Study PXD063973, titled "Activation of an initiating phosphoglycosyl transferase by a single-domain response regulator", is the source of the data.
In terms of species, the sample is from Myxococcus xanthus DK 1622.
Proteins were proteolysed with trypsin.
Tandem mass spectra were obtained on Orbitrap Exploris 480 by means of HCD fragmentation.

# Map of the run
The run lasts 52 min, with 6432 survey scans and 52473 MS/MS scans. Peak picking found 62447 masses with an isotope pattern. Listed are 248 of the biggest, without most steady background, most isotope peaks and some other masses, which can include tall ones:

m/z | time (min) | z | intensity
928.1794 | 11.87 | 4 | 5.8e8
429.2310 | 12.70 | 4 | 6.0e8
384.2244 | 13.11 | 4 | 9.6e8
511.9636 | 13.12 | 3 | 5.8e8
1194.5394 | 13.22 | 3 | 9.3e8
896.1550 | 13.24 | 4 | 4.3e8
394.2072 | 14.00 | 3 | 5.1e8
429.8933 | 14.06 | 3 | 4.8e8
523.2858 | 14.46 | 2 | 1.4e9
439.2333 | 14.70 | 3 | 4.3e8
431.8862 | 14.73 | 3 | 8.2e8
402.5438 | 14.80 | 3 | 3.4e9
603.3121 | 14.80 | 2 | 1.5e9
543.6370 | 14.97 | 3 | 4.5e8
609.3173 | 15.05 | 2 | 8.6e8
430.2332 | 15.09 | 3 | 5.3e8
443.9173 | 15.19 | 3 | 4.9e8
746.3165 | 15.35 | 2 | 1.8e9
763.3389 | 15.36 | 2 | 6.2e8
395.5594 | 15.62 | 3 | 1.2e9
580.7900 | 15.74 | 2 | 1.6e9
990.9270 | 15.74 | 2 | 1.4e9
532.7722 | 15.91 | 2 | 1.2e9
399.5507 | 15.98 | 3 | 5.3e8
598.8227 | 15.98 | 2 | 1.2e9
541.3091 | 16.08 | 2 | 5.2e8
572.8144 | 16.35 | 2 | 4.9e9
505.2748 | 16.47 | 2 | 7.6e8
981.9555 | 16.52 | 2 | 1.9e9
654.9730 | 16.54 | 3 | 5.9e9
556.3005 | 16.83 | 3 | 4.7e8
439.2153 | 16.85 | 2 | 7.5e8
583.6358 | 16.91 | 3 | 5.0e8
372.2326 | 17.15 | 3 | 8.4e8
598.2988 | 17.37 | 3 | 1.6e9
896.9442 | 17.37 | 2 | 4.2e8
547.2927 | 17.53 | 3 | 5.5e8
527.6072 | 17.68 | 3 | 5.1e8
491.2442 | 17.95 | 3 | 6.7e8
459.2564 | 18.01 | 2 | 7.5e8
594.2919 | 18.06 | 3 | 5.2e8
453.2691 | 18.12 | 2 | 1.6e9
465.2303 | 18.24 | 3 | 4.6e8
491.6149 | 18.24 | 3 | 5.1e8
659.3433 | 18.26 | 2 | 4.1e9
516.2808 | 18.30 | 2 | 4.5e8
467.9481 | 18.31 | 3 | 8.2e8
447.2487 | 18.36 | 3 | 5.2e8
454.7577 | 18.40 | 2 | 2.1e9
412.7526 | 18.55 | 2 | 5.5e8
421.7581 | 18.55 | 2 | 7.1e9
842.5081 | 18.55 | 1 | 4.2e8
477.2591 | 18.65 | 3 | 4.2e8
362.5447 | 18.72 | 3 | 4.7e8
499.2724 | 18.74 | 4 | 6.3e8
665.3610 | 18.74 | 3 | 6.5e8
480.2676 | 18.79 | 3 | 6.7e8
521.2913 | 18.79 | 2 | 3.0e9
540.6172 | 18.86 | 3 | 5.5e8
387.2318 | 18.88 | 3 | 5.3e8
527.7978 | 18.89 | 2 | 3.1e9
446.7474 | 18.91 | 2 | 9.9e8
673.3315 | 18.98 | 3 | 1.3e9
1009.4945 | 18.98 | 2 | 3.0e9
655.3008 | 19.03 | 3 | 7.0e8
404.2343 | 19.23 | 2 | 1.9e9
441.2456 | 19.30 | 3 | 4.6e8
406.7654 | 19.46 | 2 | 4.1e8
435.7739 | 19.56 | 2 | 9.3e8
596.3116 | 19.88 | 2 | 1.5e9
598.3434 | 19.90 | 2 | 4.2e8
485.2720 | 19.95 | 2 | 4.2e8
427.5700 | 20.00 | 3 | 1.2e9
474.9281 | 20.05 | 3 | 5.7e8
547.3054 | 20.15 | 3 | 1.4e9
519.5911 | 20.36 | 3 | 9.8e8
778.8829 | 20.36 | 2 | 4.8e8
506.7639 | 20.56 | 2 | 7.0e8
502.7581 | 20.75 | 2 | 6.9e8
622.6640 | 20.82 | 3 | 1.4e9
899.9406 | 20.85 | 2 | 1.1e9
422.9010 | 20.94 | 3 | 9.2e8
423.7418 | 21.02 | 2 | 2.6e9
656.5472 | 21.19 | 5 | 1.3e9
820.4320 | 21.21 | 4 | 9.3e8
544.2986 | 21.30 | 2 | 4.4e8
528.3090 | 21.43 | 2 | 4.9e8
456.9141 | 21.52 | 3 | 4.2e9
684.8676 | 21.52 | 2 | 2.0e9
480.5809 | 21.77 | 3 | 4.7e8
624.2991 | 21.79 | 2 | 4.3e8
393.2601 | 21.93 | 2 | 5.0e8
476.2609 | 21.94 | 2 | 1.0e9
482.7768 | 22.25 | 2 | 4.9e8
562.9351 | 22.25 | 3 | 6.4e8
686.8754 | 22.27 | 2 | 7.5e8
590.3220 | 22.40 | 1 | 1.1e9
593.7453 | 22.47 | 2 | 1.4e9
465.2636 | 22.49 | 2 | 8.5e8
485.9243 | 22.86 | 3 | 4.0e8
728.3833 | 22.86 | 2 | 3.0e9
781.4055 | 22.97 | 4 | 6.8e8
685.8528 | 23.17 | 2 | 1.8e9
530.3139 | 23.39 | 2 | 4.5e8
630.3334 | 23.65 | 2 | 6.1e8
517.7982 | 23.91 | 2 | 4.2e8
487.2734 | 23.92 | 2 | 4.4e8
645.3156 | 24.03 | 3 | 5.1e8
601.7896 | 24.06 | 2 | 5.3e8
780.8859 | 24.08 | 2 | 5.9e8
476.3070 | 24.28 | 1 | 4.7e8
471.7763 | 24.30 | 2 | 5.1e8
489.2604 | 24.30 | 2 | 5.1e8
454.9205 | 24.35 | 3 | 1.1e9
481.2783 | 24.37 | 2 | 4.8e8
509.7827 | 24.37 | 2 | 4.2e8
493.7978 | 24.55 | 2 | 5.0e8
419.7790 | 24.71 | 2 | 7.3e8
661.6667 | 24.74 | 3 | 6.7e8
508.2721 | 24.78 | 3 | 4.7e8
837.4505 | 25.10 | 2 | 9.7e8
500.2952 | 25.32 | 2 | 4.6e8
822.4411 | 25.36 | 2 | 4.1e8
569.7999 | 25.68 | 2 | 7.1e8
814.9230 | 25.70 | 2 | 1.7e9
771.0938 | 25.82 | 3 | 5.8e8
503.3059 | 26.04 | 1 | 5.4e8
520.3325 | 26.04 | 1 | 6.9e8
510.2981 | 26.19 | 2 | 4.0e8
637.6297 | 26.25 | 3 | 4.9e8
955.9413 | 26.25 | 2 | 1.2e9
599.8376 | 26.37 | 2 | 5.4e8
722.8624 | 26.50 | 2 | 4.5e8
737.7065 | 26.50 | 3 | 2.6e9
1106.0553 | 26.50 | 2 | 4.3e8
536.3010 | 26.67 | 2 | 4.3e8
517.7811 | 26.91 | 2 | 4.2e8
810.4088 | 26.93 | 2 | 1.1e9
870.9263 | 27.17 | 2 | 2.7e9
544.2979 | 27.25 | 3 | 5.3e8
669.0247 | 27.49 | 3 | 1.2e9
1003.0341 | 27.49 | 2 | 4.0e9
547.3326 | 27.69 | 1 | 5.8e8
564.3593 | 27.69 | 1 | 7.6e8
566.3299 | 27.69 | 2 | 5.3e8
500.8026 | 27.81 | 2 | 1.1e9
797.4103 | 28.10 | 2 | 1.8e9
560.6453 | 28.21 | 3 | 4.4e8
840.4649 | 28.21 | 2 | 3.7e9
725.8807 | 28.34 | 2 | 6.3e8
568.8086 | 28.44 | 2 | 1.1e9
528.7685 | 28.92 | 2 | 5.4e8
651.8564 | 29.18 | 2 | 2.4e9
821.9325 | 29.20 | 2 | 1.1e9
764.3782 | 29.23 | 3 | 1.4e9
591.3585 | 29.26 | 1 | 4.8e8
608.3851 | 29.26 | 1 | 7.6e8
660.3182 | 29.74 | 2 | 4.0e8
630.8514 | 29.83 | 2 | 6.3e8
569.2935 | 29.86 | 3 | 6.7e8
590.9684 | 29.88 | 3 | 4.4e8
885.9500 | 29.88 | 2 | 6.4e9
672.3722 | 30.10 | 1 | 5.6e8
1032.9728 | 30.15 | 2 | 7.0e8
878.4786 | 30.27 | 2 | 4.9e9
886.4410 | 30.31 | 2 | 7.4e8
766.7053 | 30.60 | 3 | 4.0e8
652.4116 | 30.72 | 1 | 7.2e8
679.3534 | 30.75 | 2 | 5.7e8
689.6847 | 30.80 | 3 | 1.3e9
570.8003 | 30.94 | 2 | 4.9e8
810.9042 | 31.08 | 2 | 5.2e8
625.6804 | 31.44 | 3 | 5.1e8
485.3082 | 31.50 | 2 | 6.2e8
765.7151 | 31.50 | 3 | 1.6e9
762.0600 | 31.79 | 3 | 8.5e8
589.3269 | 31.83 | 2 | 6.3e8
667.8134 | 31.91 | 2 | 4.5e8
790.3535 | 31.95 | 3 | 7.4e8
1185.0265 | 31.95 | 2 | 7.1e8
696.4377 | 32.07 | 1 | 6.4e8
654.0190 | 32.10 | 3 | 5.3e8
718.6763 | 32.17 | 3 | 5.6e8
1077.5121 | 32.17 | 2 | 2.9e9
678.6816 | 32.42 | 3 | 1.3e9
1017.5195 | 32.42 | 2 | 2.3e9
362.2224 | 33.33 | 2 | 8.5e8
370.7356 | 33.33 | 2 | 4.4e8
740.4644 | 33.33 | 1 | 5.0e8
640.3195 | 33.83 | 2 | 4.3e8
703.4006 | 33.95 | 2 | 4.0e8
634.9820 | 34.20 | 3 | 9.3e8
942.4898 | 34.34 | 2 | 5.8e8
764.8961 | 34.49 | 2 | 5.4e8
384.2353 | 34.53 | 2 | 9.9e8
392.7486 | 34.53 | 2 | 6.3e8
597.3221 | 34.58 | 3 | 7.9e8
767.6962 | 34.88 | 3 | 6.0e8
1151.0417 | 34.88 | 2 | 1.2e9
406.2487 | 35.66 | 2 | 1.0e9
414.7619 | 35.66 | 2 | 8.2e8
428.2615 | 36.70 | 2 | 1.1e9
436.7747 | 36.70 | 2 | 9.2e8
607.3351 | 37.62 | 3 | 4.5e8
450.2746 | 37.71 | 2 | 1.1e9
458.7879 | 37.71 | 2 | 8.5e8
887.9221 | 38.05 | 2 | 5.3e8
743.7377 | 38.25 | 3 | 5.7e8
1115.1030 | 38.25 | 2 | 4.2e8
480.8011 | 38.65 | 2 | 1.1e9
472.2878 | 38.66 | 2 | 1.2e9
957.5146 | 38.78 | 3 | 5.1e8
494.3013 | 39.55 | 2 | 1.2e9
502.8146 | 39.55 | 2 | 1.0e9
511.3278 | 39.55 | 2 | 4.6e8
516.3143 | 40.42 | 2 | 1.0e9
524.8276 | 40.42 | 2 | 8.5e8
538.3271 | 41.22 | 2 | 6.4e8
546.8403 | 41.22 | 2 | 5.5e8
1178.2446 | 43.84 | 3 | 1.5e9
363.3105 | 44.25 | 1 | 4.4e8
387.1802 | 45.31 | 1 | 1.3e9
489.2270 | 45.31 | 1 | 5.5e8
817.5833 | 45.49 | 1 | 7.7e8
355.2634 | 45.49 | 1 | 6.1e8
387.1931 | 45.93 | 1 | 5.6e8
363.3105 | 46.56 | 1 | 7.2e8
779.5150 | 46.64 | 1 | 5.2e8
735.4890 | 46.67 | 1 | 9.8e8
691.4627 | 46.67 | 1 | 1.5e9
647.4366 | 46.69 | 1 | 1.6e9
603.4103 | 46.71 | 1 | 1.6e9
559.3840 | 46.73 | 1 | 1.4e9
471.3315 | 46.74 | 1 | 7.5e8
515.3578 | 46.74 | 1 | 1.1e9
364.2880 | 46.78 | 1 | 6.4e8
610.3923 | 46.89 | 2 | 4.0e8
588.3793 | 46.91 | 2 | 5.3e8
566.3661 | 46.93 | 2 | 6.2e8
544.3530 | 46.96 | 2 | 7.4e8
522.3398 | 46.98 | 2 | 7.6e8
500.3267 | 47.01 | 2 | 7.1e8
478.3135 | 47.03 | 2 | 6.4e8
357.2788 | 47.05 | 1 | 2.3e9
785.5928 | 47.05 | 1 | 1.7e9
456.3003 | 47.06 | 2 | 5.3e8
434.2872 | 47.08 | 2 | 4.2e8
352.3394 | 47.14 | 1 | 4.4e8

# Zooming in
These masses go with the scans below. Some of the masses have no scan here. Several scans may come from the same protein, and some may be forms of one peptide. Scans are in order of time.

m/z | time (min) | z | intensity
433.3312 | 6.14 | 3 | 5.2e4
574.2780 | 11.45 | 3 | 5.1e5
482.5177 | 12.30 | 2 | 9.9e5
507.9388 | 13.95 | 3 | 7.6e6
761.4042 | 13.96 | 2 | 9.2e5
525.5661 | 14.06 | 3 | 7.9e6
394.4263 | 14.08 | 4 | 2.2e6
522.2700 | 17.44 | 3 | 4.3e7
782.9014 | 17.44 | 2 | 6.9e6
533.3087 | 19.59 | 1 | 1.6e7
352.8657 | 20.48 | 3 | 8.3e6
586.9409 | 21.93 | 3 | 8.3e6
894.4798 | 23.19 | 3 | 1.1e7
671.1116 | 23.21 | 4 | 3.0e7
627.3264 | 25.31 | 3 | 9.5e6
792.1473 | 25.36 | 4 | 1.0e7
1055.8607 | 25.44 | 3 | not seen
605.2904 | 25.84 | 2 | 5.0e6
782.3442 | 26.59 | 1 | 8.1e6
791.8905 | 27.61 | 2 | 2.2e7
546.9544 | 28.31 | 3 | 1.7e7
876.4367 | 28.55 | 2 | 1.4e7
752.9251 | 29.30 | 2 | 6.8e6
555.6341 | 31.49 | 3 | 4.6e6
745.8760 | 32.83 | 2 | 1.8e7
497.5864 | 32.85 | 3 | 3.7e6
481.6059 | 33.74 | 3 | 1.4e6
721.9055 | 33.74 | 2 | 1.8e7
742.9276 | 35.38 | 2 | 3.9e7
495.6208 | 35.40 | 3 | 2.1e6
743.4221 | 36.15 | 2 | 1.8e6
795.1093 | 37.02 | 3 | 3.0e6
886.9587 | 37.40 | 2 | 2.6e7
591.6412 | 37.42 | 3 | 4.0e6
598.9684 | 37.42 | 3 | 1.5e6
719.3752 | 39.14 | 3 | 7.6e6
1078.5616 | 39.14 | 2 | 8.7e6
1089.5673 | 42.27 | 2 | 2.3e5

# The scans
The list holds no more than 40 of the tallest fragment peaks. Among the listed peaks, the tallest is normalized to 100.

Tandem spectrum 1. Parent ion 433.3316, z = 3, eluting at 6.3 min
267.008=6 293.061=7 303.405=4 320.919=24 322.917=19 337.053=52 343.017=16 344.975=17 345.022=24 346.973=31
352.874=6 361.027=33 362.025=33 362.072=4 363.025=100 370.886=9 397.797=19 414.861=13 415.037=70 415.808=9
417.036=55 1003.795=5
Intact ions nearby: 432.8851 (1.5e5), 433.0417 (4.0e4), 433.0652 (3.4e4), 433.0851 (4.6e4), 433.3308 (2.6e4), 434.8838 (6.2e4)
Fragment assignments: none made
Rank 1: no confident match

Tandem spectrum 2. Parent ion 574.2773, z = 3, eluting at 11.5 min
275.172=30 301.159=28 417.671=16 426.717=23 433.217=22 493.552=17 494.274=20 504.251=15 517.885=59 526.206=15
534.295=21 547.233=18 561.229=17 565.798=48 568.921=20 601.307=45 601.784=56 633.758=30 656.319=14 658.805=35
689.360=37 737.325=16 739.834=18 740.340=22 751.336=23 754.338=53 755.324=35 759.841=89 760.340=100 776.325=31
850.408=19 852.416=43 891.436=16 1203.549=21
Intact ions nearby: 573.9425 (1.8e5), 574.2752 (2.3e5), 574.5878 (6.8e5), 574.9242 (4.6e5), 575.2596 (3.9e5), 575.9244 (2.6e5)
Fragment assignments: none made
Rank 1: unassigned

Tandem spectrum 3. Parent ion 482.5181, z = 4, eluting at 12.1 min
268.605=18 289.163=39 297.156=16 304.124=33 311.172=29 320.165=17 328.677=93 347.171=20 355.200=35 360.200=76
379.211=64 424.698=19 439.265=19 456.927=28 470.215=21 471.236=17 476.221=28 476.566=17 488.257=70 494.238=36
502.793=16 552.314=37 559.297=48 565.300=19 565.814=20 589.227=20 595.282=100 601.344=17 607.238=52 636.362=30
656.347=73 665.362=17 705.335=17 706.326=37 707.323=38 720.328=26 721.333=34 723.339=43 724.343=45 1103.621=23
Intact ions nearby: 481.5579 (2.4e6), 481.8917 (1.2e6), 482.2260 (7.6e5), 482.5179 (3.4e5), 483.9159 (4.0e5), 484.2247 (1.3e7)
Fragment assignments: none made
Rank 1: unknown

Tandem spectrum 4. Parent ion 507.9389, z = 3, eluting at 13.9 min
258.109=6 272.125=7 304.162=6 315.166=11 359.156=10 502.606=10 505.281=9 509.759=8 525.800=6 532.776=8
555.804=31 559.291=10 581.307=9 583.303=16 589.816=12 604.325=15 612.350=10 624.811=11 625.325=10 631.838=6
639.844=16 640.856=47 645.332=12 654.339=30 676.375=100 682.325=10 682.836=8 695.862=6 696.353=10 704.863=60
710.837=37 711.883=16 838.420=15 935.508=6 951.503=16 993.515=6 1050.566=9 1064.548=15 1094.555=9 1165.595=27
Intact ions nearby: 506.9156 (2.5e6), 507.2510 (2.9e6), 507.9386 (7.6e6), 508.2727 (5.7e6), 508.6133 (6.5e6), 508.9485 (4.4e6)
Fragment assignments:
ion	m/z
y3 +APQ	315.166
y7	838.420
y8 +I	951.503
y9 +V	1050.566
y10 2+ +Q	589.816
y11 2+ +E	654.339
y12 2+ +T	704.863
b10 2+	604.325
b11 2+ +A	639.844
y10-NH3 2+	581.307
y11-H2O 2+	645.332
y12-H2O 2+	695.862
y12-NH3 2+	696.353
int TEQ	359.156
Rank 1: ITEQVITRHEAPQ - 99%
From: ATP-dependent Clp protease ATP-binding subunit ClpX (clpX, Q1D541)

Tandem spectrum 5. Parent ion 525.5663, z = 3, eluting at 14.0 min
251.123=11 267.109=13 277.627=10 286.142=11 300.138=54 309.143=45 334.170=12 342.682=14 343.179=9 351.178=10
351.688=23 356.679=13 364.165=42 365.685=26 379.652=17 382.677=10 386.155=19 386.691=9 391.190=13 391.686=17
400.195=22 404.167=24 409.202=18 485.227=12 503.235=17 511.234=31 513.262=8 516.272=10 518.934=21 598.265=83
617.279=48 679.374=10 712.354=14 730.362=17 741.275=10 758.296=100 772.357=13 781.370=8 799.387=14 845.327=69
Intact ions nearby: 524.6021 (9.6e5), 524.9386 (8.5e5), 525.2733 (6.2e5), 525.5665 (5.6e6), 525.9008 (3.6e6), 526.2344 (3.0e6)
Fragment assignments:
ion	m/z
y3 +C(cam)GK	364.165
y4 +F	511.234
y5 +S	598.265
y6 +C(cam)	758.296
y6 2+	379.652
y7 +S	845.327
b2 +EH	267.109
b3 +H	404.167
b4 +V	503.235
b5 +N	617.279
b5 2+	309.143
b6 +L	730.362
b6 2+	365.685
b7 2+ +S	409.202
y6-NH3	741.275
b3-H2O	386.155
b4-H2O	485.227
b5-H2O 2+	300.138
b6-H2O	712.354
b6-H2O 2+	356.679
b7-H2O	799.387
b7-H2O 2+	400.195
int HVN	351.178
Rank 1: EHHVNLSC(cam)SFC(cam)GK - 99%
From: ATP-dependent Clp protease ATP-binding subunit ClpX (clpX, Q1D541)

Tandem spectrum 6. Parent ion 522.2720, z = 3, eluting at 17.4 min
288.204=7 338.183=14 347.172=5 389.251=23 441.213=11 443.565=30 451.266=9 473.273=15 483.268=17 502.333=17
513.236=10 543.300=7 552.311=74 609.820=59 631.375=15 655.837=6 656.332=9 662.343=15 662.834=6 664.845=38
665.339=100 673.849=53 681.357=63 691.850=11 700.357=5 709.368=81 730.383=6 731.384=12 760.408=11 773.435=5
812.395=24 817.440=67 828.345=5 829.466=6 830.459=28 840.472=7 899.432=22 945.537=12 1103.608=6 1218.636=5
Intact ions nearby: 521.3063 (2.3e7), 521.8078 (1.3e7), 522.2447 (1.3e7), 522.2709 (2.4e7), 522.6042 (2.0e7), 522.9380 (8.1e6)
Fragment assignments:
ion	m/z
y2 +LR	288.204
y3 +T	389.251
y4 +L	502.333
y5 +E	631.375
y7 +GE	817.440
y8 +K	945.537
y8 2+	473.273
y10 +GT	1103.608
y10 2+	552.311
y11 +D	1218.636
y11 2+	609.820
y12 2+ +Q	673.849
y13 2+ +A	709.368
b3 +FAQ	347.172
y10-H2O 2+	543.300
y12-H2O 2+	664.845
y12-NH3 2+	665.339
y13-H2O 2+	700.357
Rank 1: FAQDGTKGEELTLR - 99%
From: GTPase Obg (obg, Q1DC95)

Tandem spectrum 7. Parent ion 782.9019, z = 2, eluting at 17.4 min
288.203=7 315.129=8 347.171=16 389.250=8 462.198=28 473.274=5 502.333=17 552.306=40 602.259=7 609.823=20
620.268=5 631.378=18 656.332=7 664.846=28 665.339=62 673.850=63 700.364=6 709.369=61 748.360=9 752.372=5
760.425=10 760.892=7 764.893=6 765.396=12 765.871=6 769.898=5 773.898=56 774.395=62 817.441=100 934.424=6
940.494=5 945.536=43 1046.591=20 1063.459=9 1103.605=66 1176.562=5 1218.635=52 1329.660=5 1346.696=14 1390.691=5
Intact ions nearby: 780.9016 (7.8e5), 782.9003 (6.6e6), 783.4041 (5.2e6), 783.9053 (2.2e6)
The same neutral mass as scan 6, in a different charge state and at about the same time. Recurring here: scan 6's y8, y8 2+, y10, y10 2+, y11, y11 2+, y12 2+ and y13 2+.
Fragment assignments:
ion	m/z
y2 +LR	288.203
y3 +T	389.250
y4 +L	502.333
y5 +E	631.378
y6 +E	760.425
y7 +G	817.441
y8 +K	945.536
y8 2+	473.274
y9 +T	1046.591
y10 +G	1103.605
y10 2+	552.306
y11 +D	1218.635
y11 2+	609.823
y12 +Q	1346.696
y12 2+	673.850
y13 2+ +A	709.369
b3 +FAQ	347.171
b4 +D	462.198
b6 +GT	620.268
b7 +K	748.360
b9 +GE	934.424
b10 +E	1063.459
b11 +L	1176.562
b13 +TL	1390.691
y12-NH3	1329.660
y12-H2O 2+	664.846
y12-NH3 2+	665.339
y13-H2O 2+	700.364
b6-H2O	602.259
p-H2O 2+	773.898
p-NH3 2+	774.395
int AQD	315.129
Rank 1: FAQDGTKGEELTLR - 99%
From: GTPase Obg (obg, Q1DC95)

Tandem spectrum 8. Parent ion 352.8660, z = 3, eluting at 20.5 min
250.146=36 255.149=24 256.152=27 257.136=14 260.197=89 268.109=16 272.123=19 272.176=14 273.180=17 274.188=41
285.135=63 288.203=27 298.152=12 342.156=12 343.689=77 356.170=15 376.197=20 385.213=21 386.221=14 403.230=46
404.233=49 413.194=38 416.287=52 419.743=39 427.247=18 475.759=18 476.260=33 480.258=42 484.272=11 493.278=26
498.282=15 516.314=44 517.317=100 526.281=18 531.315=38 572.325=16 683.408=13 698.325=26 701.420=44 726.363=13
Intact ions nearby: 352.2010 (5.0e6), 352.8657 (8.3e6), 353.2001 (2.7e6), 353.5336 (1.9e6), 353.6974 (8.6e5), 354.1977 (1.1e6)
Fragment assignments:
ion	m/z
y2 +IK	260.197
y4 +GV	416.287
y5 +D	531.315
y7 +GI	701.420
y8 2+ +H	419.743
y9 2+ +F	493.278
b3 +AFH	356.170
b4 +G	413.194
b5 +I	526.281
b7 +DG	698.325
y7-H2O	683.408
y9-H2O 2+	484.272
a5	498.282
int DGV	272.123
int FHG	342.156
Rank 1: AFHGIDGVIK - 99%
From: ATP-dependent Clp protease ATP-binding subunit ClpX (clpX, Q1D541)

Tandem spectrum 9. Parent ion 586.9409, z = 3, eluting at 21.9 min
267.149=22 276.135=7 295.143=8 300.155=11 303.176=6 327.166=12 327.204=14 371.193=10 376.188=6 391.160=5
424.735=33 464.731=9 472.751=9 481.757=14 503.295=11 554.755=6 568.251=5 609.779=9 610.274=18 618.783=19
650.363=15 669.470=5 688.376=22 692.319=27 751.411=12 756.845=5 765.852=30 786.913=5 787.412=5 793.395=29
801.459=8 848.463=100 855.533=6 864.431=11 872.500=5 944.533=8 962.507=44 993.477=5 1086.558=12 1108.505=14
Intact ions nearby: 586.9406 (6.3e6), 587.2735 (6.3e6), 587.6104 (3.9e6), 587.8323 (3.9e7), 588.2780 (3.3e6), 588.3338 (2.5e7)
Fragment assignments:
ion	m/z
y7	568.251
y9 +PK	793.395
y10 +A	864.431
y11 +E	993.477
y12 +D	1108.505
y12 2+	554.755
y13 2+ +Q	618.783
y14 2+ +F	692.319
y15 2+ +F	765.852
b3 +DIF	376.188
y13-H2O 2+	609.779
y13-NH3 2+	610.274
b14-NH3 2+	756.845
int FQD	391.160
Rank 1: DIFFQDEAPKGHGSGPG - 99%
From: succinate dehydrogenase (sdhB, Q1D6J0)
Another precursor seems to contribute: VLNPTFTVQR/2 at m/z 587.83, with y2 303.176, b3 327.204, y4 503.295, y5 650.363, y6 751.411, y7 848.463, y8 962.507

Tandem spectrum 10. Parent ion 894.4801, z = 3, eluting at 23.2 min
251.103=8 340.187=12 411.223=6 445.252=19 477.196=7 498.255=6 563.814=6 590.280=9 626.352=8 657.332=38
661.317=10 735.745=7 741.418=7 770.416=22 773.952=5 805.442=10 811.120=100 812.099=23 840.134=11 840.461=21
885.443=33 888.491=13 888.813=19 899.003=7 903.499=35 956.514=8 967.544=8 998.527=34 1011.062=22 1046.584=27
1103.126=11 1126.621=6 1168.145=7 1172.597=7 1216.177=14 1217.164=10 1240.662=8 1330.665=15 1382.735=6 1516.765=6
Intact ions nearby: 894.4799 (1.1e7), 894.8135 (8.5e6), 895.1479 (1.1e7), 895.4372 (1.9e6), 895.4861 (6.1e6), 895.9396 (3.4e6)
Fragment assignments:
ion	m/z
y4	445.252
y6 +PD	657.332
y7 +L	770.416
y8 +D	885.443
y9 +L	998.527
y10 +K	1126.621
y10 2+	563.814
y11 +N	1240.662
y13 +AA	1382.735
y17 2+	903.499
y18 2+ +K	967.544
y19 2+ +S	1011.062
y20 2+ +A	1046.584
y21 2+ +L	1103.126
y23 2+ +PE	1216.177
y23 3+	811.120
b2 +YS	251.103
b4 +PE	477.196
b5 +L	590.280
b6 +A	661.317
b17 2+	899.003
b18 2+ +D	956.514
p-NH3 3+	888.813
int PEL	340.187
int PELA	411.223
int PELAS	498.255
int PELASK	626.352
Rank 1: YSPELASKPQVVAANKLDLPDAQAR - 99%
From: GTPase Obg (obg, Q1DC95)

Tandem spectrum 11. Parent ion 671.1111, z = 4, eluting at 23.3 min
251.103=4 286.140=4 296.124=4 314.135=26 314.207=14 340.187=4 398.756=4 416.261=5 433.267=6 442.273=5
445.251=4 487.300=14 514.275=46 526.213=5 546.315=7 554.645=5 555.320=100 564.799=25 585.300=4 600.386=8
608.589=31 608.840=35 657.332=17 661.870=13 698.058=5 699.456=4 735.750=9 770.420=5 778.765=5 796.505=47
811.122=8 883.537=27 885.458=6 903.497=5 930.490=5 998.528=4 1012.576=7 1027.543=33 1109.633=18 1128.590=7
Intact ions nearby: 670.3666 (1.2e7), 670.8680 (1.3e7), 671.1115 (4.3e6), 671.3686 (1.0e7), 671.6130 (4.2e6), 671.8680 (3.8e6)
Same neutral mass as scan 10, at another charge and at about the same time. Shared peaks include that scan's b2, y4, y6, y7, y9, y17 2+ and y23 3+.
Fragment assignments:
ion	m/z
y4	445.251
y6 +PD	657.332
y7 +L	770.420
y9 +LD	998.528
y17 2+	903.497
y20 3+ +ASK	698.058
y21 3+ +L	735.750
y22 3+ +E	778.765
y23 3+ +P	811.122
y23 4+	608.589
b2 +YS	251.103
y23 4+ M+1	608.840
Rank 1: YSPELASKPQVVAANKLDLPDAQAR - 90%
From: GTPase Obg (obg, Q1DC95)
Another precursor seems to contribute: ETPESPVIALQR/2 at m/z 670.36, with y3 416.261, y4 487.300, y5 600.386, y6 699.456, y7 796.505, y8 883.537, y9 1012.576, y10 1109.633

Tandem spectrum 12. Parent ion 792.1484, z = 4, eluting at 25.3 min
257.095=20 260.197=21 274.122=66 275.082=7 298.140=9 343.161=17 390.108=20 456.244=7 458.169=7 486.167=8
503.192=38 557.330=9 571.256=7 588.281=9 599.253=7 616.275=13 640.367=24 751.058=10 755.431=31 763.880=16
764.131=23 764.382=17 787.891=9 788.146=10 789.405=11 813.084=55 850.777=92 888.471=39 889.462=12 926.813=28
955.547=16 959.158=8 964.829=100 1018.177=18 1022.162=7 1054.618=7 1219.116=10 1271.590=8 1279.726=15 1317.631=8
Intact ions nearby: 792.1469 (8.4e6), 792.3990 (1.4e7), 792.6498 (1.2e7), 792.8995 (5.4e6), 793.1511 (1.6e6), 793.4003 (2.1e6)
Fragment assignments:
ion	m/z
y2 +IK	260.197
y5 +PAE	557.330
y7 +PT	755.431
y9 +SL	955.547
y10 +V	1054.618
y12 +PQ	1279.726
y12 2+	640.367
y20 3+	751.058
y21 3+ +D	789.405
y22 2+ +A	1219.116
y22 3+	813.084
y23 3+ +I	850.777
y24 3+ +I	888.471
y25 3+ +D	926.813
y26 3+ +N	964.829
y27 3+ +C(cam)	1018.177
y27 4+	763.880
b2 +LC(cam)	274.122
b4 +ND	503.192
b5 +I	616.275
b4-NH3	486.167
b5-NH3	599.253
a5	588.281
p-NH3 4+	787.891
int C(cam)N	275.082
int PAE	298.140
int NDI	343.161
int C(cam)ND	390.108
int NDII	456.244
y27 4+ M+1	764.131
y27 4+ M+2	764.382
p-NH3 4+ M+1	788.146
Rank 1: LC(cam)NDIIADENEREEGKPQVSLPTPAEIK - 99%
From: ATP-dependent Clp protease ATP-binding subunit ClpX (clpX, Q1D541)

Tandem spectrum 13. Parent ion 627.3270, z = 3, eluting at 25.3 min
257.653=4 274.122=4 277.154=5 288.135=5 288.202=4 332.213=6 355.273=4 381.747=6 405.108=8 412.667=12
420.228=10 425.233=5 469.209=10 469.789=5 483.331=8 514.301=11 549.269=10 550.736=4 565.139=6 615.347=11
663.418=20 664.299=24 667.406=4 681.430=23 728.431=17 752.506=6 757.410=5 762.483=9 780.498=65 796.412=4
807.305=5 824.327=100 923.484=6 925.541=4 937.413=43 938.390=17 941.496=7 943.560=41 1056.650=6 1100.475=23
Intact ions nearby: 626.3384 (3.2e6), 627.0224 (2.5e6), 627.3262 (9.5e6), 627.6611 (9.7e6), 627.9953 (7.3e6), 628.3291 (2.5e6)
Fragment assignments:
ion	m/z
y3 +C(cam)IK	420.228
y4 +E	549.269
y5 +D	664.299
y6 +C(cam)	824.327
y6 2+	412.667
y7 +I	937.413
y7 2+	469.209
y8 +Y	1100.475
y8 2+	550.736
b3 +KLI	355.273
b5 +AG	483.331
b7 +PT	681.430
b8 +V	780.498
b9 +Y	943.560
b10 +I	1056.650
y6-NH3	807.305
b7-H2O	663.418
b7-H2O 2+	332.213
b8-H2O	762.483
b8-H2O 2+	381.747
b9-H2O	925.541
a8	752.506
int IC(cam)	274.122
int YI	277.154
int C(cam)DE	405.108
int C(cam)DEC(cam)	565.139
Rank 1: KLIAGPTVYIC(cam)DEC(cam)IK - 99%
From: ATP-dependent Clp protease ATP-binding subunit ClpX (clpX, Q1D541)

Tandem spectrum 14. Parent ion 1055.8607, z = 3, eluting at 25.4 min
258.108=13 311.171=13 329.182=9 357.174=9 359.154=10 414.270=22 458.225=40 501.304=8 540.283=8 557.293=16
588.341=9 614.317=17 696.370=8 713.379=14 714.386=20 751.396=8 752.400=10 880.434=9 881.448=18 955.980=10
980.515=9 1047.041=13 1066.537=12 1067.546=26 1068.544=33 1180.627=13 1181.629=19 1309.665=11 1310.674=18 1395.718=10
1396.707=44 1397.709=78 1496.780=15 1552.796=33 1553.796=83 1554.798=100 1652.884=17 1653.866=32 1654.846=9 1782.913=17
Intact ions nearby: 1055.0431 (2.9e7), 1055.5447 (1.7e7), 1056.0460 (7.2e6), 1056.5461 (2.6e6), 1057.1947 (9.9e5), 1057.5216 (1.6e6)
Fragment assignments: none made
Rank 1: LC(cam)NDIIADENEREEGKPQVSLPTPAEIK - 45%
From: ATP-dependent Clp protease ATP-binding subunit ClpX (clpX, Q1D541), if the peptide is right
Another precursor seems to contribute: VTQEVGVSEISVEYSSPAVK/2 at m/z 1054.54, with b3 329.182, y4 414.270, b4 458.225, y5 501.304, b5 557.293, b6 614.317, b7 713.379, y7 751.396, y10 1066.537

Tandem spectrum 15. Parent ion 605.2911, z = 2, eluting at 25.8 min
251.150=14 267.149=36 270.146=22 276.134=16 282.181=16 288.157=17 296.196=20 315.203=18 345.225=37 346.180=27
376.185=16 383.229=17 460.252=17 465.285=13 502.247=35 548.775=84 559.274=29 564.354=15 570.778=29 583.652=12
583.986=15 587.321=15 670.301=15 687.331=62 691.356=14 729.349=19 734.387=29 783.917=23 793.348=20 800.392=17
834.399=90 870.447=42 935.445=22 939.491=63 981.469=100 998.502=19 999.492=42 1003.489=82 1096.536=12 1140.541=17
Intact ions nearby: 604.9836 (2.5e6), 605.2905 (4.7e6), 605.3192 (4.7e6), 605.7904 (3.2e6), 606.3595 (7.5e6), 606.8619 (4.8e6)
Compared with scan 9, the neutral mass is about 549.23 Da lighter. Recurring here: scan 9's b3. Shifted by that mass: that scan's y10 to 315.203 (y3 here), y12 to 559.274 (y5 here).
Fragment assignments:
ion	m/z
y3 +APK	315.203
y5 +DE	559.274
y6 +Q	687.331
y7 +F	834.399
y8 +F	981.469
b3 +DIF	376.185
y6-NH3	670.301
Rank 1: DIFFQDEAPK - 99%
From: succinate dehydrogenase (sdhB, Q1D6J0)

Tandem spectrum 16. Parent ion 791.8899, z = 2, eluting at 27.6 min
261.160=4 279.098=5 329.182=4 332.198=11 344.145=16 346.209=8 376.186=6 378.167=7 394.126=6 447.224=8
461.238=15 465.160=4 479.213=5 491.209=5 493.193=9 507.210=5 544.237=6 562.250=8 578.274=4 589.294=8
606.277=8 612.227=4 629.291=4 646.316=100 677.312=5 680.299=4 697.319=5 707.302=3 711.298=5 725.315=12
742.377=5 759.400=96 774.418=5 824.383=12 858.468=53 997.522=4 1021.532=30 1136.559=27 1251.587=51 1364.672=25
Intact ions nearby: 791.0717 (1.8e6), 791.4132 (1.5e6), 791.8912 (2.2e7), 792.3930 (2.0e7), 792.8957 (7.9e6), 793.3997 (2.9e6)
Fragment assignments:
ion	m/z
y3 +QAK	346.209
y4 +D	461.238
y5 +Q	589.294
y6 +G	646.316
y7 +I	759.400
y8 +V	858.468
y9 +Y	1021.532
y10 +D	1136.559
y11 +D	1251.587
y12 +L	1364.672
b3 +AFL	332.198
b4 +D	447.224
b5 +D	562.250
b6 +Y	725.315
b7 +V	824.383
y3-NH3	329.182
y6-NH3	629.291
y7-NH3	742.377
b5-H2O	544.237
b6-H2O	707.302
a6	697.319
int FL	261.160
int DY	279.098
int LDD	344.145
int FLD	376.186
int DYV	378.167
int DDY	394.126
int DDYV	493.193
int LDDY	507.210
Rank 1: AFLDDYVIGQDQAK - 99%
From: ATP-dependent Clp protease ATP-binding subunit ClpX (clpX, Q1D541)

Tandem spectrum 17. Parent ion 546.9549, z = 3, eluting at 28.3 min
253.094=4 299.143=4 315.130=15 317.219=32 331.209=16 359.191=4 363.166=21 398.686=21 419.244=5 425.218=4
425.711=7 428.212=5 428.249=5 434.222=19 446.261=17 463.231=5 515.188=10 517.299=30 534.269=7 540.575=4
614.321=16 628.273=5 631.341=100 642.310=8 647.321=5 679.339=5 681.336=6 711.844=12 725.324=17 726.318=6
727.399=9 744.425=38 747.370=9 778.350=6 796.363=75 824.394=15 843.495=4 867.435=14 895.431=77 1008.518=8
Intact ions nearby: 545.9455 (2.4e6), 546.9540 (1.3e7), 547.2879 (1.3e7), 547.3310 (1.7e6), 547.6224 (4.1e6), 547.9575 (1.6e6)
Fragment assignments:
ion	m/z
y3 +LGK	317.219
y4 +E	446.261
y5 +A	517.299
y6 +N	631.341
y7 +L	744.425
y8 +V	843.495
y12 2+	679.339
b4	419.244
b5 +D	534.269
b6 +F	681.336
b7 +D	796.363
b7 2+	398.686
b8 +V	895.431
b9 +L	1008.518
y4-H2O	428.249
y6-NH3	614.321
y7-NH3	727.399
b7-H2O	778.350
a8	867.435
int HD	253.094
int NAE	315.130
int LNAE	428.212
int PLHD	463.231
int HDFD	515.188
int PLHDFD	725.324
Rank 1: APLHDFDVLNAELGK - 99%
From: GTPase Obg (obg, Q1DC95)

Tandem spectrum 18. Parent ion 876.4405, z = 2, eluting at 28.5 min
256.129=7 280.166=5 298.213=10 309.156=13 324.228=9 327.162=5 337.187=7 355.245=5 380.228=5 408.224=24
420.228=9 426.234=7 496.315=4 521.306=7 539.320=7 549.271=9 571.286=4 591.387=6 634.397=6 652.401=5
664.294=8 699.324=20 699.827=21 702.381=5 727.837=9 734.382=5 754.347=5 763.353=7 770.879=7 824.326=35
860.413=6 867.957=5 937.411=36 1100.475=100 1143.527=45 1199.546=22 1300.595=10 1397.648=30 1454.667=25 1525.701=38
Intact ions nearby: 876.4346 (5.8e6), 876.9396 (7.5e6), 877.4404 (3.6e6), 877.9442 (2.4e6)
Compared with scan 13, the neutral mass is about 128.09 Da lighter. Recurring here: that scan's y3, y4, y5, y6, y7 and y8. Moved by the same mass: scan 13's b8 to 652.401 (b7 here).
Fragment assignments:
ion	m/z
y3 +C(cam)IK	420.228
y4 +E	549.271
y5 +D	664.294
y6 +C(cam)	824.326
y7 +I	937.411
y8 +Y	1100.475
y9 +V	1199.546
y10 +T	1300.595
y11 +P	1397.648
y11 2+	699.324
y12 +G	1454.667
y12 2+	727.837
y13 +A	1525.701
y13 2+	763.353
b3 +LIA	298.213
b7	652.401
y13-H2O 2+	754.347
b7-H2O	634.397
int GPT	256.129
y11 2+ M+1	699.827
Rank 1: LIAGPTVYIC(cam)DEC(cam)IK - 99%
From: ATP-dependent Clp protease ATP-binding subunit ClpX (clpX, Q1D541)

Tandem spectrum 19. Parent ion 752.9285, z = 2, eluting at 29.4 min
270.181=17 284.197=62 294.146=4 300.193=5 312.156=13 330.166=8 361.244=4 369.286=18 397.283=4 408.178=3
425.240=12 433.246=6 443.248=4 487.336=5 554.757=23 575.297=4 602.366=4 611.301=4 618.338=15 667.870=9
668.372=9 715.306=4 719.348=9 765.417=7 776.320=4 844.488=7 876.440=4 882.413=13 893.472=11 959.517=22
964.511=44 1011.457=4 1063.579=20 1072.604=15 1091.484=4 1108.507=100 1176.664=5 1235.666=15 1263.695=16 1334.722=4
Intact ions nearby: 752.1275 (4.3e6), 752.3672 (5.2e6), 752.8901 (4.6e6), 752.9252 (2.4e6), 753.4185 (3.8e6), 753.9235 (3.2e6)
Fragment assignments:
ion	m/z
y4	487.336
y5 +D	602.366
y7 +EI	844.488
y8 +D	959.517
y9 +I	1072.604
y10 +Y	1235.666
y10 2+	618.338
y11 +V	1334.722
y11 2+	667.870
b3 +GIV	270.181
b4 +Y	433.246
y11 2+ M+1	668.372
Rank 1: GIVYIDEIDKIAR - 90%
From: ATP-dependent Clp protease ATP-binding subunit ClpX (clpX, Q1D541)

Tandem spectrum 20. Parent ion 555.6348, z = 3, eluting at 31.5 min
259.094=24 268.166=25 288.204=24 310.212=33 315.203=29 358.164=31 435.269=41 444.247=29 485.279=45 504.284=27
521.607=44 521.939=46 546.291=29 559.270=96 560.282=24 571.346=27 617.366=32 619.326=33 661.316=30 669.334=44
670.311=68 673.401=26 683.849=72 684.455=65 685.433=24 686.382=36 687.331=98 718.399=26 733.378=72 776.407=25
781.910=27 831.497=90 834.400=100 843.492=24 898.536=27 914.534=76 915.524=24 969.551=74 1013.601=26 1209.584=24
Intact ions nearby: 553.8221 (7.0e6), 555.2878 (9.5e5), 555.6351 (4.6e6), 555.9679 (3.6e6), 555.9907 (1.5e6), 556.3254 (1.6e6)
Compared with scan 15, the neutral mass is about 455.31 Da heavier. Recurring here: that scan's y3, y5, y6 and y7. Shifted by that mass: that scan's b3 to 831.497 (b7 here).
Fragment assignments:
ion	m/z
y3 +APK	315.203
y4 +E	444.247
y5 +D	559.270
y6 +Q	687.331
y7 +F	834.400
y10 +DIF	1209.584
y13 2+ +TIK	776.407
b5	571.346
b7 +IF	831.497
y6-NH3	670.311
b3-H2O	310.212
int KDIF	504.284
Rank 1: LTIKDIFFQDEAPK - 99%
From: succinate dehydrogenase (sdhB, Q1D6J0)

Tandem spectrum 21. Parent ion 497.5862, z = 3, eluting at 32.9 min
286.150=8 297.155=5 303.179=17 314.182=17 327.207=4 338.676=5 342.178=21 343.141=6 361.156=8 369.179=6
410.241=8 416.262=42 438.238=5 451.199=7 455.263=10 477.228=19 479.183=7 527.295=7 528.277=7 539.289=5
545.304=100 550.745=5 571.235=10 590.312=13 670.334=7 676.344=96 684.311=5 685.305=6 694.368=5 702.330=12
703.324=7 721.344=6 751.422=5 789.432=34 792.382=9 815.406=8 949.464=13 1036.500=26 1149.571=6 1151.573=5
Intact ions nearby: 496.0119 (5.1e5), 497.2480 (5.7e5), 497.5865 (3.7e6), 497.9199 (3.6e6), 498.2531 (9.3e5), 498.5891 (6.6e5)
Fragment assignments:
ion	m/z
y2 +QR	303.179
y3 +I	416.262
y4 +E	545.304
y5 +M	676.344
y5 2+	338.676
y6 +L	789.432
y7 +C(cam)	949.464
y8 +S	1036.500
y9 +I	1149.571
b4	342.178
b5 +I	455.263
b7 +SC(cam)	702.330
b8 +L	815.406
y2-NH3	286.150
y4-H2O	527.295
y4-NH3	528.277
b5-NH3	438.238
b7-H2O	684.311
b7-NH3	685.305
a4	314.182
int NVI	327.207
int ISC(cam)	361.156
Rank 1: GANVISC(cam)LMEIQR - 99%
From: succinate dehydrogenase (sdhB, Q1D6J0)

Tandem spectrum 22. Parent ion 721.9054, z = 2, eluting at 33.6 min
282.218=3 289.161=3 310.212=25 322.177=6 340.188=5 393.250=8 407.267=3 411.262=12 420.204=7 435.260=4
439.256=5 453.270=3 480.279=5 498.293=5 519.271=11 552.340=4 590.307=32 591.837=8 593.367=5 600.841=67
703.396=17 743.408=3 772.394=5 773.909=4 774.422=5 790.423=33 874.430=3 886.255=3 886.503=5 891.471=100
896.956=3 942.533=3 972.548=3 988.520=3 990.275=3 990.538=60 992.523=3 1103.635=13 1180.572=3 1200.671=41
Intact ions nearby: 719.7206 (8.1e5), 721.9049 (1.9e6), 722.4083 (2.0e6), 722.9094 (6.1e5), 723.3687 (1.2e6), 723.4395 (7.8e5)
Fragment assignments:
ion	m/z
y2 +NR	289.161
y3 +M	420.204
y4 +V	519.271
y5 +A	590.307
y6 +I	703.396
y7 +S	790.423
y8 +T	891.471
y9 +V	990.538
y11 +PL	1200.671
y11 2+	600.841
b3 +EIP	340.188
b4 +L	453.270
b5 +V	552.340
y11-H2O 2+	591.837
b3-H2O	322.177
b4-H2O	435.260
int PLV	310.212
int PLVT	411.262
int PLVTS	498.293
Rank 1: EIPLVTSIAVMNR - 99%
From: succinate dehydrogenase (sdhB, Q1D6J0)

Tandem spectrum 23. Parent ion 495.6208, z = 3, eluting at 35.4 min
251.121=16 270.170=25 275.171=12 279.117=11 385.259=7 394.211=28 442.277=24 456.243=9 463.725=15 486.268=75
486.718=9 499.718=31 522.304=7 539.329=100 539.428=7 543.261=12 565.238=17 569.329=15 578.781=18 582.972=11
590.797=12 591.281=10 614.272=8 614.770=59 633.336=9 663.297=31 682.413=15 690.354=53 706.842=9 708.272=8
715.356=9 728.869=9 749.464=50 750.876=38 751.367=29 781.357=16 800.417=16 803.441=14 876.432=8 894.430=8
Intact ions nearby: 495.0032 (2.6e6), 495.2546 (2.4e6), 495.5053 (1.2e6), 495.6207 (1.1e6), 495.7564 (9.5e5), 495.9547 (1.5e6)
Fragment assignments:
ion	m/z
y3 +AGK	275.171
y5 +PN	486.268
y6 +F	633.336
y7 +G	690.354
y8 +L	803.441
b6	569.329
b7 +L	682.413
Rank 1: LLADVGLLGFPNAGK - 90%
From: GTPase Obg (obg, Q1DC95)

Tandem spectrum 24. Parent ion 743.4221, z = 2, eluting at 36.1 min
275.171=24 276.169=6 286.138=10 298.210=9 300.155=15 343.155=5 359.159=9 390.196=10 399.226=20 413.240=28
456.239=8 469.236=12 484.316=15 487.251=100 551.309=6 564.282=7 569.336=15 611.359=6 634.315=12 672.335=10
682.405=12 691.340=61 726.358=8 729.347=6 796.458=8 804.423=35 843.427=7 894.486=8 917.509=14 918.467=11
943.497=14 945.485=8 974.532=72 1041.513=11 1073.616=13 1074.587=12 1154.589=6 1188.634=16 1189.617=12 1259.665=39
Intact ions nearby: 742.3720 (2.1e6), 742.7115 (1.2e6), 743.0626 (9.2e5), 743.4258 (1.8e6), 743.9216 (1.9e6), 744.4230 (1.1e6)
Relative to scan 23, the neutral mass is about 0.99 Da heavier. The peaks in common include scan 23's b6, b7 and y3. Moved by the same mass: that scan's y5 to 487.251, y6 to 634.315, y7 to 691.340, y8 to 804.423.
Fragment assignments:
ion	m/z
y3 +AGK	275.171
y4 +N(deam)	390.196
y5 +P	487.251
y6 +F	634.315
y7 +G	691.340
y8 +L	804.423
y9 +L	917.509
y10 +G	974.532
y11 +V	1073.616
y12 +D	1188.634
y13 +A	1259.665
b3 +LLA	298.210
b4 +D	413.240
b6 +VG	569.336
b7 +L	682.405
b6-H2O	551.309
int ADV	286.138
int LAD	300.155
int LADV	399.226
Rank 1: LLADVGLLGFPN(deam)AGK - 99%
From: GTPase Obg (obg, Q1DC95)

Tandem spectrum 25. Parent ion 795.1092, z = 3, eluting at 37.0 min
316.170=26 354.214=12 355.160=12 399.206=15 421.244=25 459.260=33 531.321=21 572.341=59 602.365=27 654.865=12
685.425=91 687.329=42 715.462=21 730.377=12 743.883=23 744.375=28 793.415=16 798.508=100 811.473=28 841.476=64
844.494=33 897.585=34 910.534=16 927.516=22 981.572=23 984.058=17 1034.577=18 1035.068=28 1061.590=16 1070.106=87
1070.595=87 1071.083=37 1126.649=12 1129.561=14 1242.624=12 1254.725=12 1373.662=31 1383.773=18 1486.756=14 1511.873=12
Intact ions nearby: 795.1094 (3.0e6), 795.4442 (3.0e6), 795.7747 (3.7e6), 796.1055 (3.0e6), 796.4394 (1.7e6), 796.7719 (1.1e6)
Fragment assignments:
ion	m/z
y4	459.260
y5 +L	572.341
y6 +I	685.425
y7 +I	798.508
y8 +V	897.585
y11 +EDL	1254.725
y12 +E	1383.773
y13 +K	1511.873
y16 2+ +NDL	927.516
y17 2+ +L	984.058
y18 2+ +T	1034.577
y19 2+ +A	1070.106
y20 2+ +I	1126.649
b3 +MIA	316.170
b12	1373.662
b12 2+	687.329
b13 +L	1486.756
b13 2+	743.883
b14 2+ +V	793.415
b19 2+	1070.595
y3-H2O	354.214
b4-H2O	399.206
b19-H2O 2+	1061.590
Rank 1: MIATLNDLKEEDLVIILSQPK - 99%
From: ATP-dependent Clp protease ATP-binding subunit ClpX (clpX, Q1D541)

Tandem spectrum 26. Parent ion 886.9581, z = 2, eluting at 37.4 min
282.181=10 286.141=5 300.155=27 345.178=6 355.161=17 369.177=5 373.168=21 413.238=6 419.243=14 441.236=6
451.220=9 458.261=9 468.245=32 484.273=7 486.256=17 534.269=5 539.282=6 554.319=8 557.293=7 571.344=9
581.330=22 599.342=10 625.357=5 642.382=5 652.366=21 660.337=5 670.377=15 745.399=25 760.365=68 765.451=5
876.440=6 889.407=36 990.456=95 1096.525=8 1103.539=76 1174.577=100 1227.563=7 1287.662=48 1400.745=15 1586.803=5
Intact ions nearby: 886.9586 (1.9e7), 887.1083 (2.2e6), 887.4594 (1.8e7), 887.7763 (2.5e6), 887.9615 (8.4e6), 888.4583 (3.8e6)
Fragment assignments:
ion	m/z
y3 +LMR	419.243
y4 +D	534.269
y6 +PE	760.365
y7 +E	889.407
y8 +T	990.456
y9 +L	1103.539
y10 +A	1174.577
y11 +L	1287.662
y12 +L	1400.745
y14 +GE	1586.803
b4	373.168
b5 +L	486.256
b6 +L	599.342
b7 +A	670.377
b4-H2O	355.161
b5-H2O	468.245
b6-H2O	581.330
b7-H2O	652.366
b8-H2O	765.451
a4	345.178
a5	458.261
a6	571.344
a7	642.382
int VGE	286.141
int GEL	300.155
int GELL	413.238
int LTEP	441.236
Rank 1: SVGELLALTEPEDLMR - 99%
From: ATP-dependent Clp protease ATP-binding subunit ClpX (clpX, Q1D541)
Another precursor seems to contribute: LSVAQAQQLQHDIMGYMPGFATPR/3 at m/z 887.11, with y7 745.399, y8 876.440, y10 1096.525, y11 1227.563

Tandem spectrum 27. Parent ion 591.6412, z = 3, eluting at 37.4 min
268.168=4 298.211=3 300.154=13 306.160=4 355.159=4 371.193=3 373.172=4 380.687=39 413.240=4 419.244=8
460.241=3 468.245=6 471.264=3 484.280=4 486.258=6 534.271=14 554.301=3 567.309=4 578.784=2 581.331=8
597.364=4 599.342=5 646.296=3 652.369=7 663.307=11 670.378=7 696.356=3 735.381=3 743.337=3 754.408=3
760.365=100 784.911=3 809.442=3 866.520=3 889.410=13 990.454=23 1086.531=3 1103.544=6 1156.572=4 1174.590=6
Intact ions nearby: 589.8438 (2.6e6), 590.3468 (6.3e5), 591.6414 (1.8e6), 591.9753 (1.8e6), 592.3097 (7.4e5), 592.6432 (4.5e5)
Same neutral mass as scan 26, at another charge and at about the same time. Recurring here: scan 26's b7, y3, y4, y6, y7, y8, y9 and y10.
Fragment assignments:
ion	m/z
y2 +MR	306.160
y3 +L	419.244
y4 +D	534.271
y5 +E	663.307
y6 +P	760.365
y6 2+	380.687
y7 +E	889.410
y8 +T	990.454
y9 +L	1103.544
y10 +A	1174.590
b4	373.172
b5 +L	486.258
b6 +L	599.342
b7 +A	670.378
y6-NH3	743.337
y10-H2O	1156.572
y10-H2O 2+	578.784
y14-H2O 2+	784.911
b4-H2O	355.159
b5-H2O	468.245
b6-H2O	581.331
b7-H2O	652.369
int LLA	298.211
int GEL	300.154
int GELL	413.240
Rank 1: SVGELLALTEPEDLMR - 99%
From: ATP-dependent Clp protease ATP-binding subunit ClpX (clpX, Q1D541)

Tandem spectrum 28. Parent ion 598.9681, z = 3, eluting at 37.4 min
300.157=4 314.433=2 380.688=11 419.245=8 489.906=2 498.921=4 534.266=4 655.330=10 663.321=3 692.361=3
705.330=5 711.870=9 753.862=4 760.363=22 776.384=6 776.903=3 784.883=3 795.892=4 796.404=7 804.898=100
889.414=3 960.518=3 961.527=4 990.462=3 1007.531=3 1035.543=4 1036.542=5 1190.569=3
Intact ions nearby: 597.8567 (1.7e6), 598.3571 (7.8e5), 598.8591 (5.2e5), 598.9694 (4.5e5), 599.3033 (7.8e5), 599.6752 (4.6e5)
Fragment assignments: none made
Rank 1: no confident match

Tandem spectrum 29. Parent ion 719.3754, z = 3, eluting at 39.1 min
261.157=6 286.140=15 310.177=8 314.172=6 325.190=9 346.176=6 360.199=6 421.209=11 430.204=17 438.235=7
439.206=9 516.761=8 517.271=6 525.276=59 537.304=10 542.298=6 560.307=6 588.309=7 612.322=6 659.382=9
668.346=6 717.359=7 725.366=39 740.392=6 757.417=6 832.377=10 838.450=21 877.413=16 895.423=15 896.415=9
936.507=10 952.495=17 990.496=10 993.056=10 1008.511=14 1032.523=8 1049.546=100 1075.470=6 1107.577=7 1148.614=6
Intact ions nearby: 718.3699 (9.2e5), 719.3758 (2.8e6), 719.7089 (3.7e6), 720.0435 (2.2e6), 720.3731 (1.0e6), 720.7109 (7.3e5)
Fragment assignments:
ion	m/z
y2 +YK	310.177
y3 +Q	438.235
y4 +V	537.304
y5 +M	668.346
y6 +G	725.366
y7 +L	838.450
y8 +N	952.495
y9 +P	1049.546
y9 2+	525.276
y10 +V	1148.614
b3 +VAD	286.140
b8	895.423
b9 +L	1008.511
b10 +V	1107.577
y3-NH3	421.209
y9-NH3	1032.523
y9-NH3 2+	516.761
b8-H2O	877.413
b9-H2O	990.496
int PNL	325.190
int PFT	346.176
int PFTTL	560.307
int PNLGMV	612.322
int PFTTLV	659.382
Rank 1: VADYPFTTLVPNLGMVQYK - 99%
From: GTPase Obg (obg, Q1DC95)

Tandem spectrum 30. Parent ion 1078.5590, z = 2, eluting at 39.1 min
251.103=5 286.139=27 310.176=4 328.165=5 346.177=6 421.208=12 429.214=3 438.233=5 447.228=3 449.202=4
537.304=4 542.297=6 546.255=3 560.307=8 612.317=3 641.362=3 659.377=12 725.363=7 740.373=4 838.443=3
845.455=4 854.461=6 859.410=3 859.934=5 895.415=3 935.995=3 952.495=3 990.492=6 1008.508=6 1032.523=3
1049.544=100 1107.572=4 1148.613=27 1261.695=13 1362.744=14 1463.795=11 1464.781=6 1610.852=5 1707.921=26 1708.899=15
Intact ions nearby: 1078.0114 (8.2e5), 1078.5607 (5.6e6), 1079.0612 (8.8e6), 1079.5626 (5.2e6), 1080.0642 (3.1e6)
Same neutral mass as scan 29, at another charge and at about the same time. Shared peaks include scan 29's y2, y3, y4, y6, y7, y8, y9 and y10.
Fragment assignments:
ion	m/z
y2 +YK	310.176
y3 +Q	438.233
y4 +V	537.304
y6 +GM	725.363
y7 +L	838.443
y8 +N	952.495
y9 +P	1049.544
y10 +V	1148.613
y11 +L	1261.695
y12 +T	1362.744
y13 +T	1463.795
y14 +F	1610.852
y15 +P	1707.921
y15 2+	854.461
y16 2+ +Y	935.995
b3 +VAD	286.139
b4 +Y	449.202
b5 +P	546.255
b8 +FTT	895.415
b9 +L	1008.508
b10 +V	1107.572
y3-NH3	421.208
y9-NH3	1032.523
y15-H2O 2+	845.455
b9-H2O	990.492
int PFT-H2O	328.165
int PFT	346.177
int PFTTL	560.307
int PNLGMV	612.317
int PFTTLV	659.377
Rank 1: VADYPFTTLVPNLGMVQYK - 99%
From: GTPase Obg (obg, Q1DC95)

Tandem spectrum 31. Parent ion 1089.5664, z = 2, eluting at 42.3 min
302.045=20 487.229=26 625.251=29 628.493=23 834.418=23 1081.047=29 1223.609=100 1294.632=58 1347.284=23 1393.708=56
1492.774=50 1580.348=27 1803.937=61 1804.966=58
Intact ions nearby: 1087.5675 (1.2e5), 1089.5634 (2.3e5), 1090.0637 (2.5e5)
Fragment assignments:
ion	m/z
y11	1223.609
y12 +A	1294.632
y13 +V	1393.708
y14 +V	1492.774
y17 +PDV	1803.937
p-NH3 2+	1081.047
Rank 1: QVFPDVVVAPYLMLGATDSR - 90%
From: Peptidase, M20E (Gly-X carboxypeptidase) subfamily (MXAN_2289, Q1DA13)

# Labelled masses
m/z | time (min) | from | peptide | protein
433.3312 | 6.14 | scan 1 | no label | -
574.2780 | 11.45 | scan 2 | no label | -
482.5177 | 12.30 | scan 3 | no label | -
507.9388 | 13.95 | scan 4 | ITEQVITRHEAPQ | clpX
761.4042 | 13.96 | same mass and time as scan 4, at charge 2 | ITEQVITRHEAPQ | clpX
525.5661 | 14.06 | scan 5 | EHHVNLSC(cam)SFC(cam)GK | clpX
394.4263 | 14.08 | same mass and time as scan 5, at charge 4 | EHHVNLSC(cam)SFC(cam)GK | clpX
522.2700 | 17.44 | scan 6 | FAQDGTKGEELTLR | obg
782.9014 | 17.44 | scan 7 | FAQDGTKGEELTLR | obg
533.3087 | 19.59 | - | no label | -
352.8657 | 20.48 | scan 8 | AFHGIDGVIK | clpX
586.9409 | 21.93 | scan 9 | DIFFQDEAPKGHGSGPG | sdhB
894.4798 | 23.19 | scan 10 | YSPELASKPQVVAANKLDLPDAQAR | obg
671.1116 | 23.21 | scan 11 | YSPELASKPQVVAANKLDLPDAQAR | obg
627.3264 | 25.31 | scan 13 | KLIAGPTVYIC(cam)DEC(cam)IK | clpX
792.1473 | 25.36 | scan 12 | LC(cam)NDIIADENEREEGKPQVSLPTPAEIK | clpX
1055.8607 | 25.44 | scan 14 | LC(cam)NDIIADENEREEGKPQVSLPTPAEIK (only a guess) | clpX, if the peptide is right
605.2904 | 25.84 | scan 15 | DIFFQDEAPK | sdhB
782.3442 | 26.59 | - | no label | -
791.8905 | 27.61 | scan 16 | AFLDDYVIGQDQAK | clpX
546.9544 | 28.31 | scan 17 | APLHDFDVLNAELGK | obg
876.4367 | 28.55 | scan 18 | LIAGPTVYIC(cam)DEC(cam)IK | clpX
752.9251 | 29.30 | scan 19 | GIVYIDEIDKIAR | clpX
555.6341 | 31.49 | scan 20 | LTIKDIFFQDEAPK | sdhB
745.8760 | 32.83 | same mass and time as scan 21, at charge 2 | GANVISC(cam)LMEIQR | sdhB
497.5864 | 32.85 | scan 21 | GANVISC(cam)LMEIQR | sdhB
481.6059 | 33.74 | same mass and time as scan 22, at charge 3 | EIPLVTSIAVMNR | sdhB
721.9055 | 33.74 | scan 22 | EIPLVTSIAVMNR | sdhB
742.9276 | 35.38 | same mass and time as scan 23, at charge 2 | LLADVGLLGFPNAGK | obg
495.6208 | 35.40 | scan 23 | LLADVGLLGFPNAGK | obg
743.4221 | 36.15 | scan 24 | LLADVGLLGFPN(deam)AGK | obg
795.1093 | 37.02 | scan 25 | MIATLNDLKEEDLVIILSQPK | clpX
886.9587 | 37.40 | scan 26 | SVGELLALTEPEDLMR | clpX
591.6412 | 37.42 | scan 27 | SVGELLALTEPEDLMR | clpX
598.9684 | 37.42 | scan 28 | no label | -
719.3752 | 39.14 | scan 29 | VADYPFTTLVPNLGMVQYK | obg
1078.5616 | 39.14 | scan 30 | VADYPFTTLVPNLGMVQYK | obg
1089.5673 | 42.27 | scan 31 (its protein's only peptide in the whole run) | QVFPDVVVAPYLMLGATDSR | Peptidase, M20E (Gly-X carboxypeptidase) subfamily (Q1DA13) (rests on one peptide)

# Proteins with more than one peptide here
- Scans 4, 5, 8, 12, 13, 16, 18, 19, 25, 26 and 27: 10 peptides of ATP-dependent Clp protease ATP-binding subunit ClpX (clpX, Q1D541). These scans cover residues 4-16, 23-80, 186-198, 257-266, 287-302, 315-335 and 403-415 of its 425 residues. Scan 14 may belong here too.
- Scans 6, 7, 10, 11, 17, 23, 24, 29 and 30: 5 peptides of GTPase Obg (obg, Q1DC95). These scans cover residues 140-153, 158-172, 186-204 and 255-294 of its 485 residues.
- Scans 9, 15, 20, 21 and 22: 5 peptides of succinate dehydrogenase (sdhB, Q1D6J0). These scans cover residues 40-52, 232-244 and 249-269 of its 269 residues.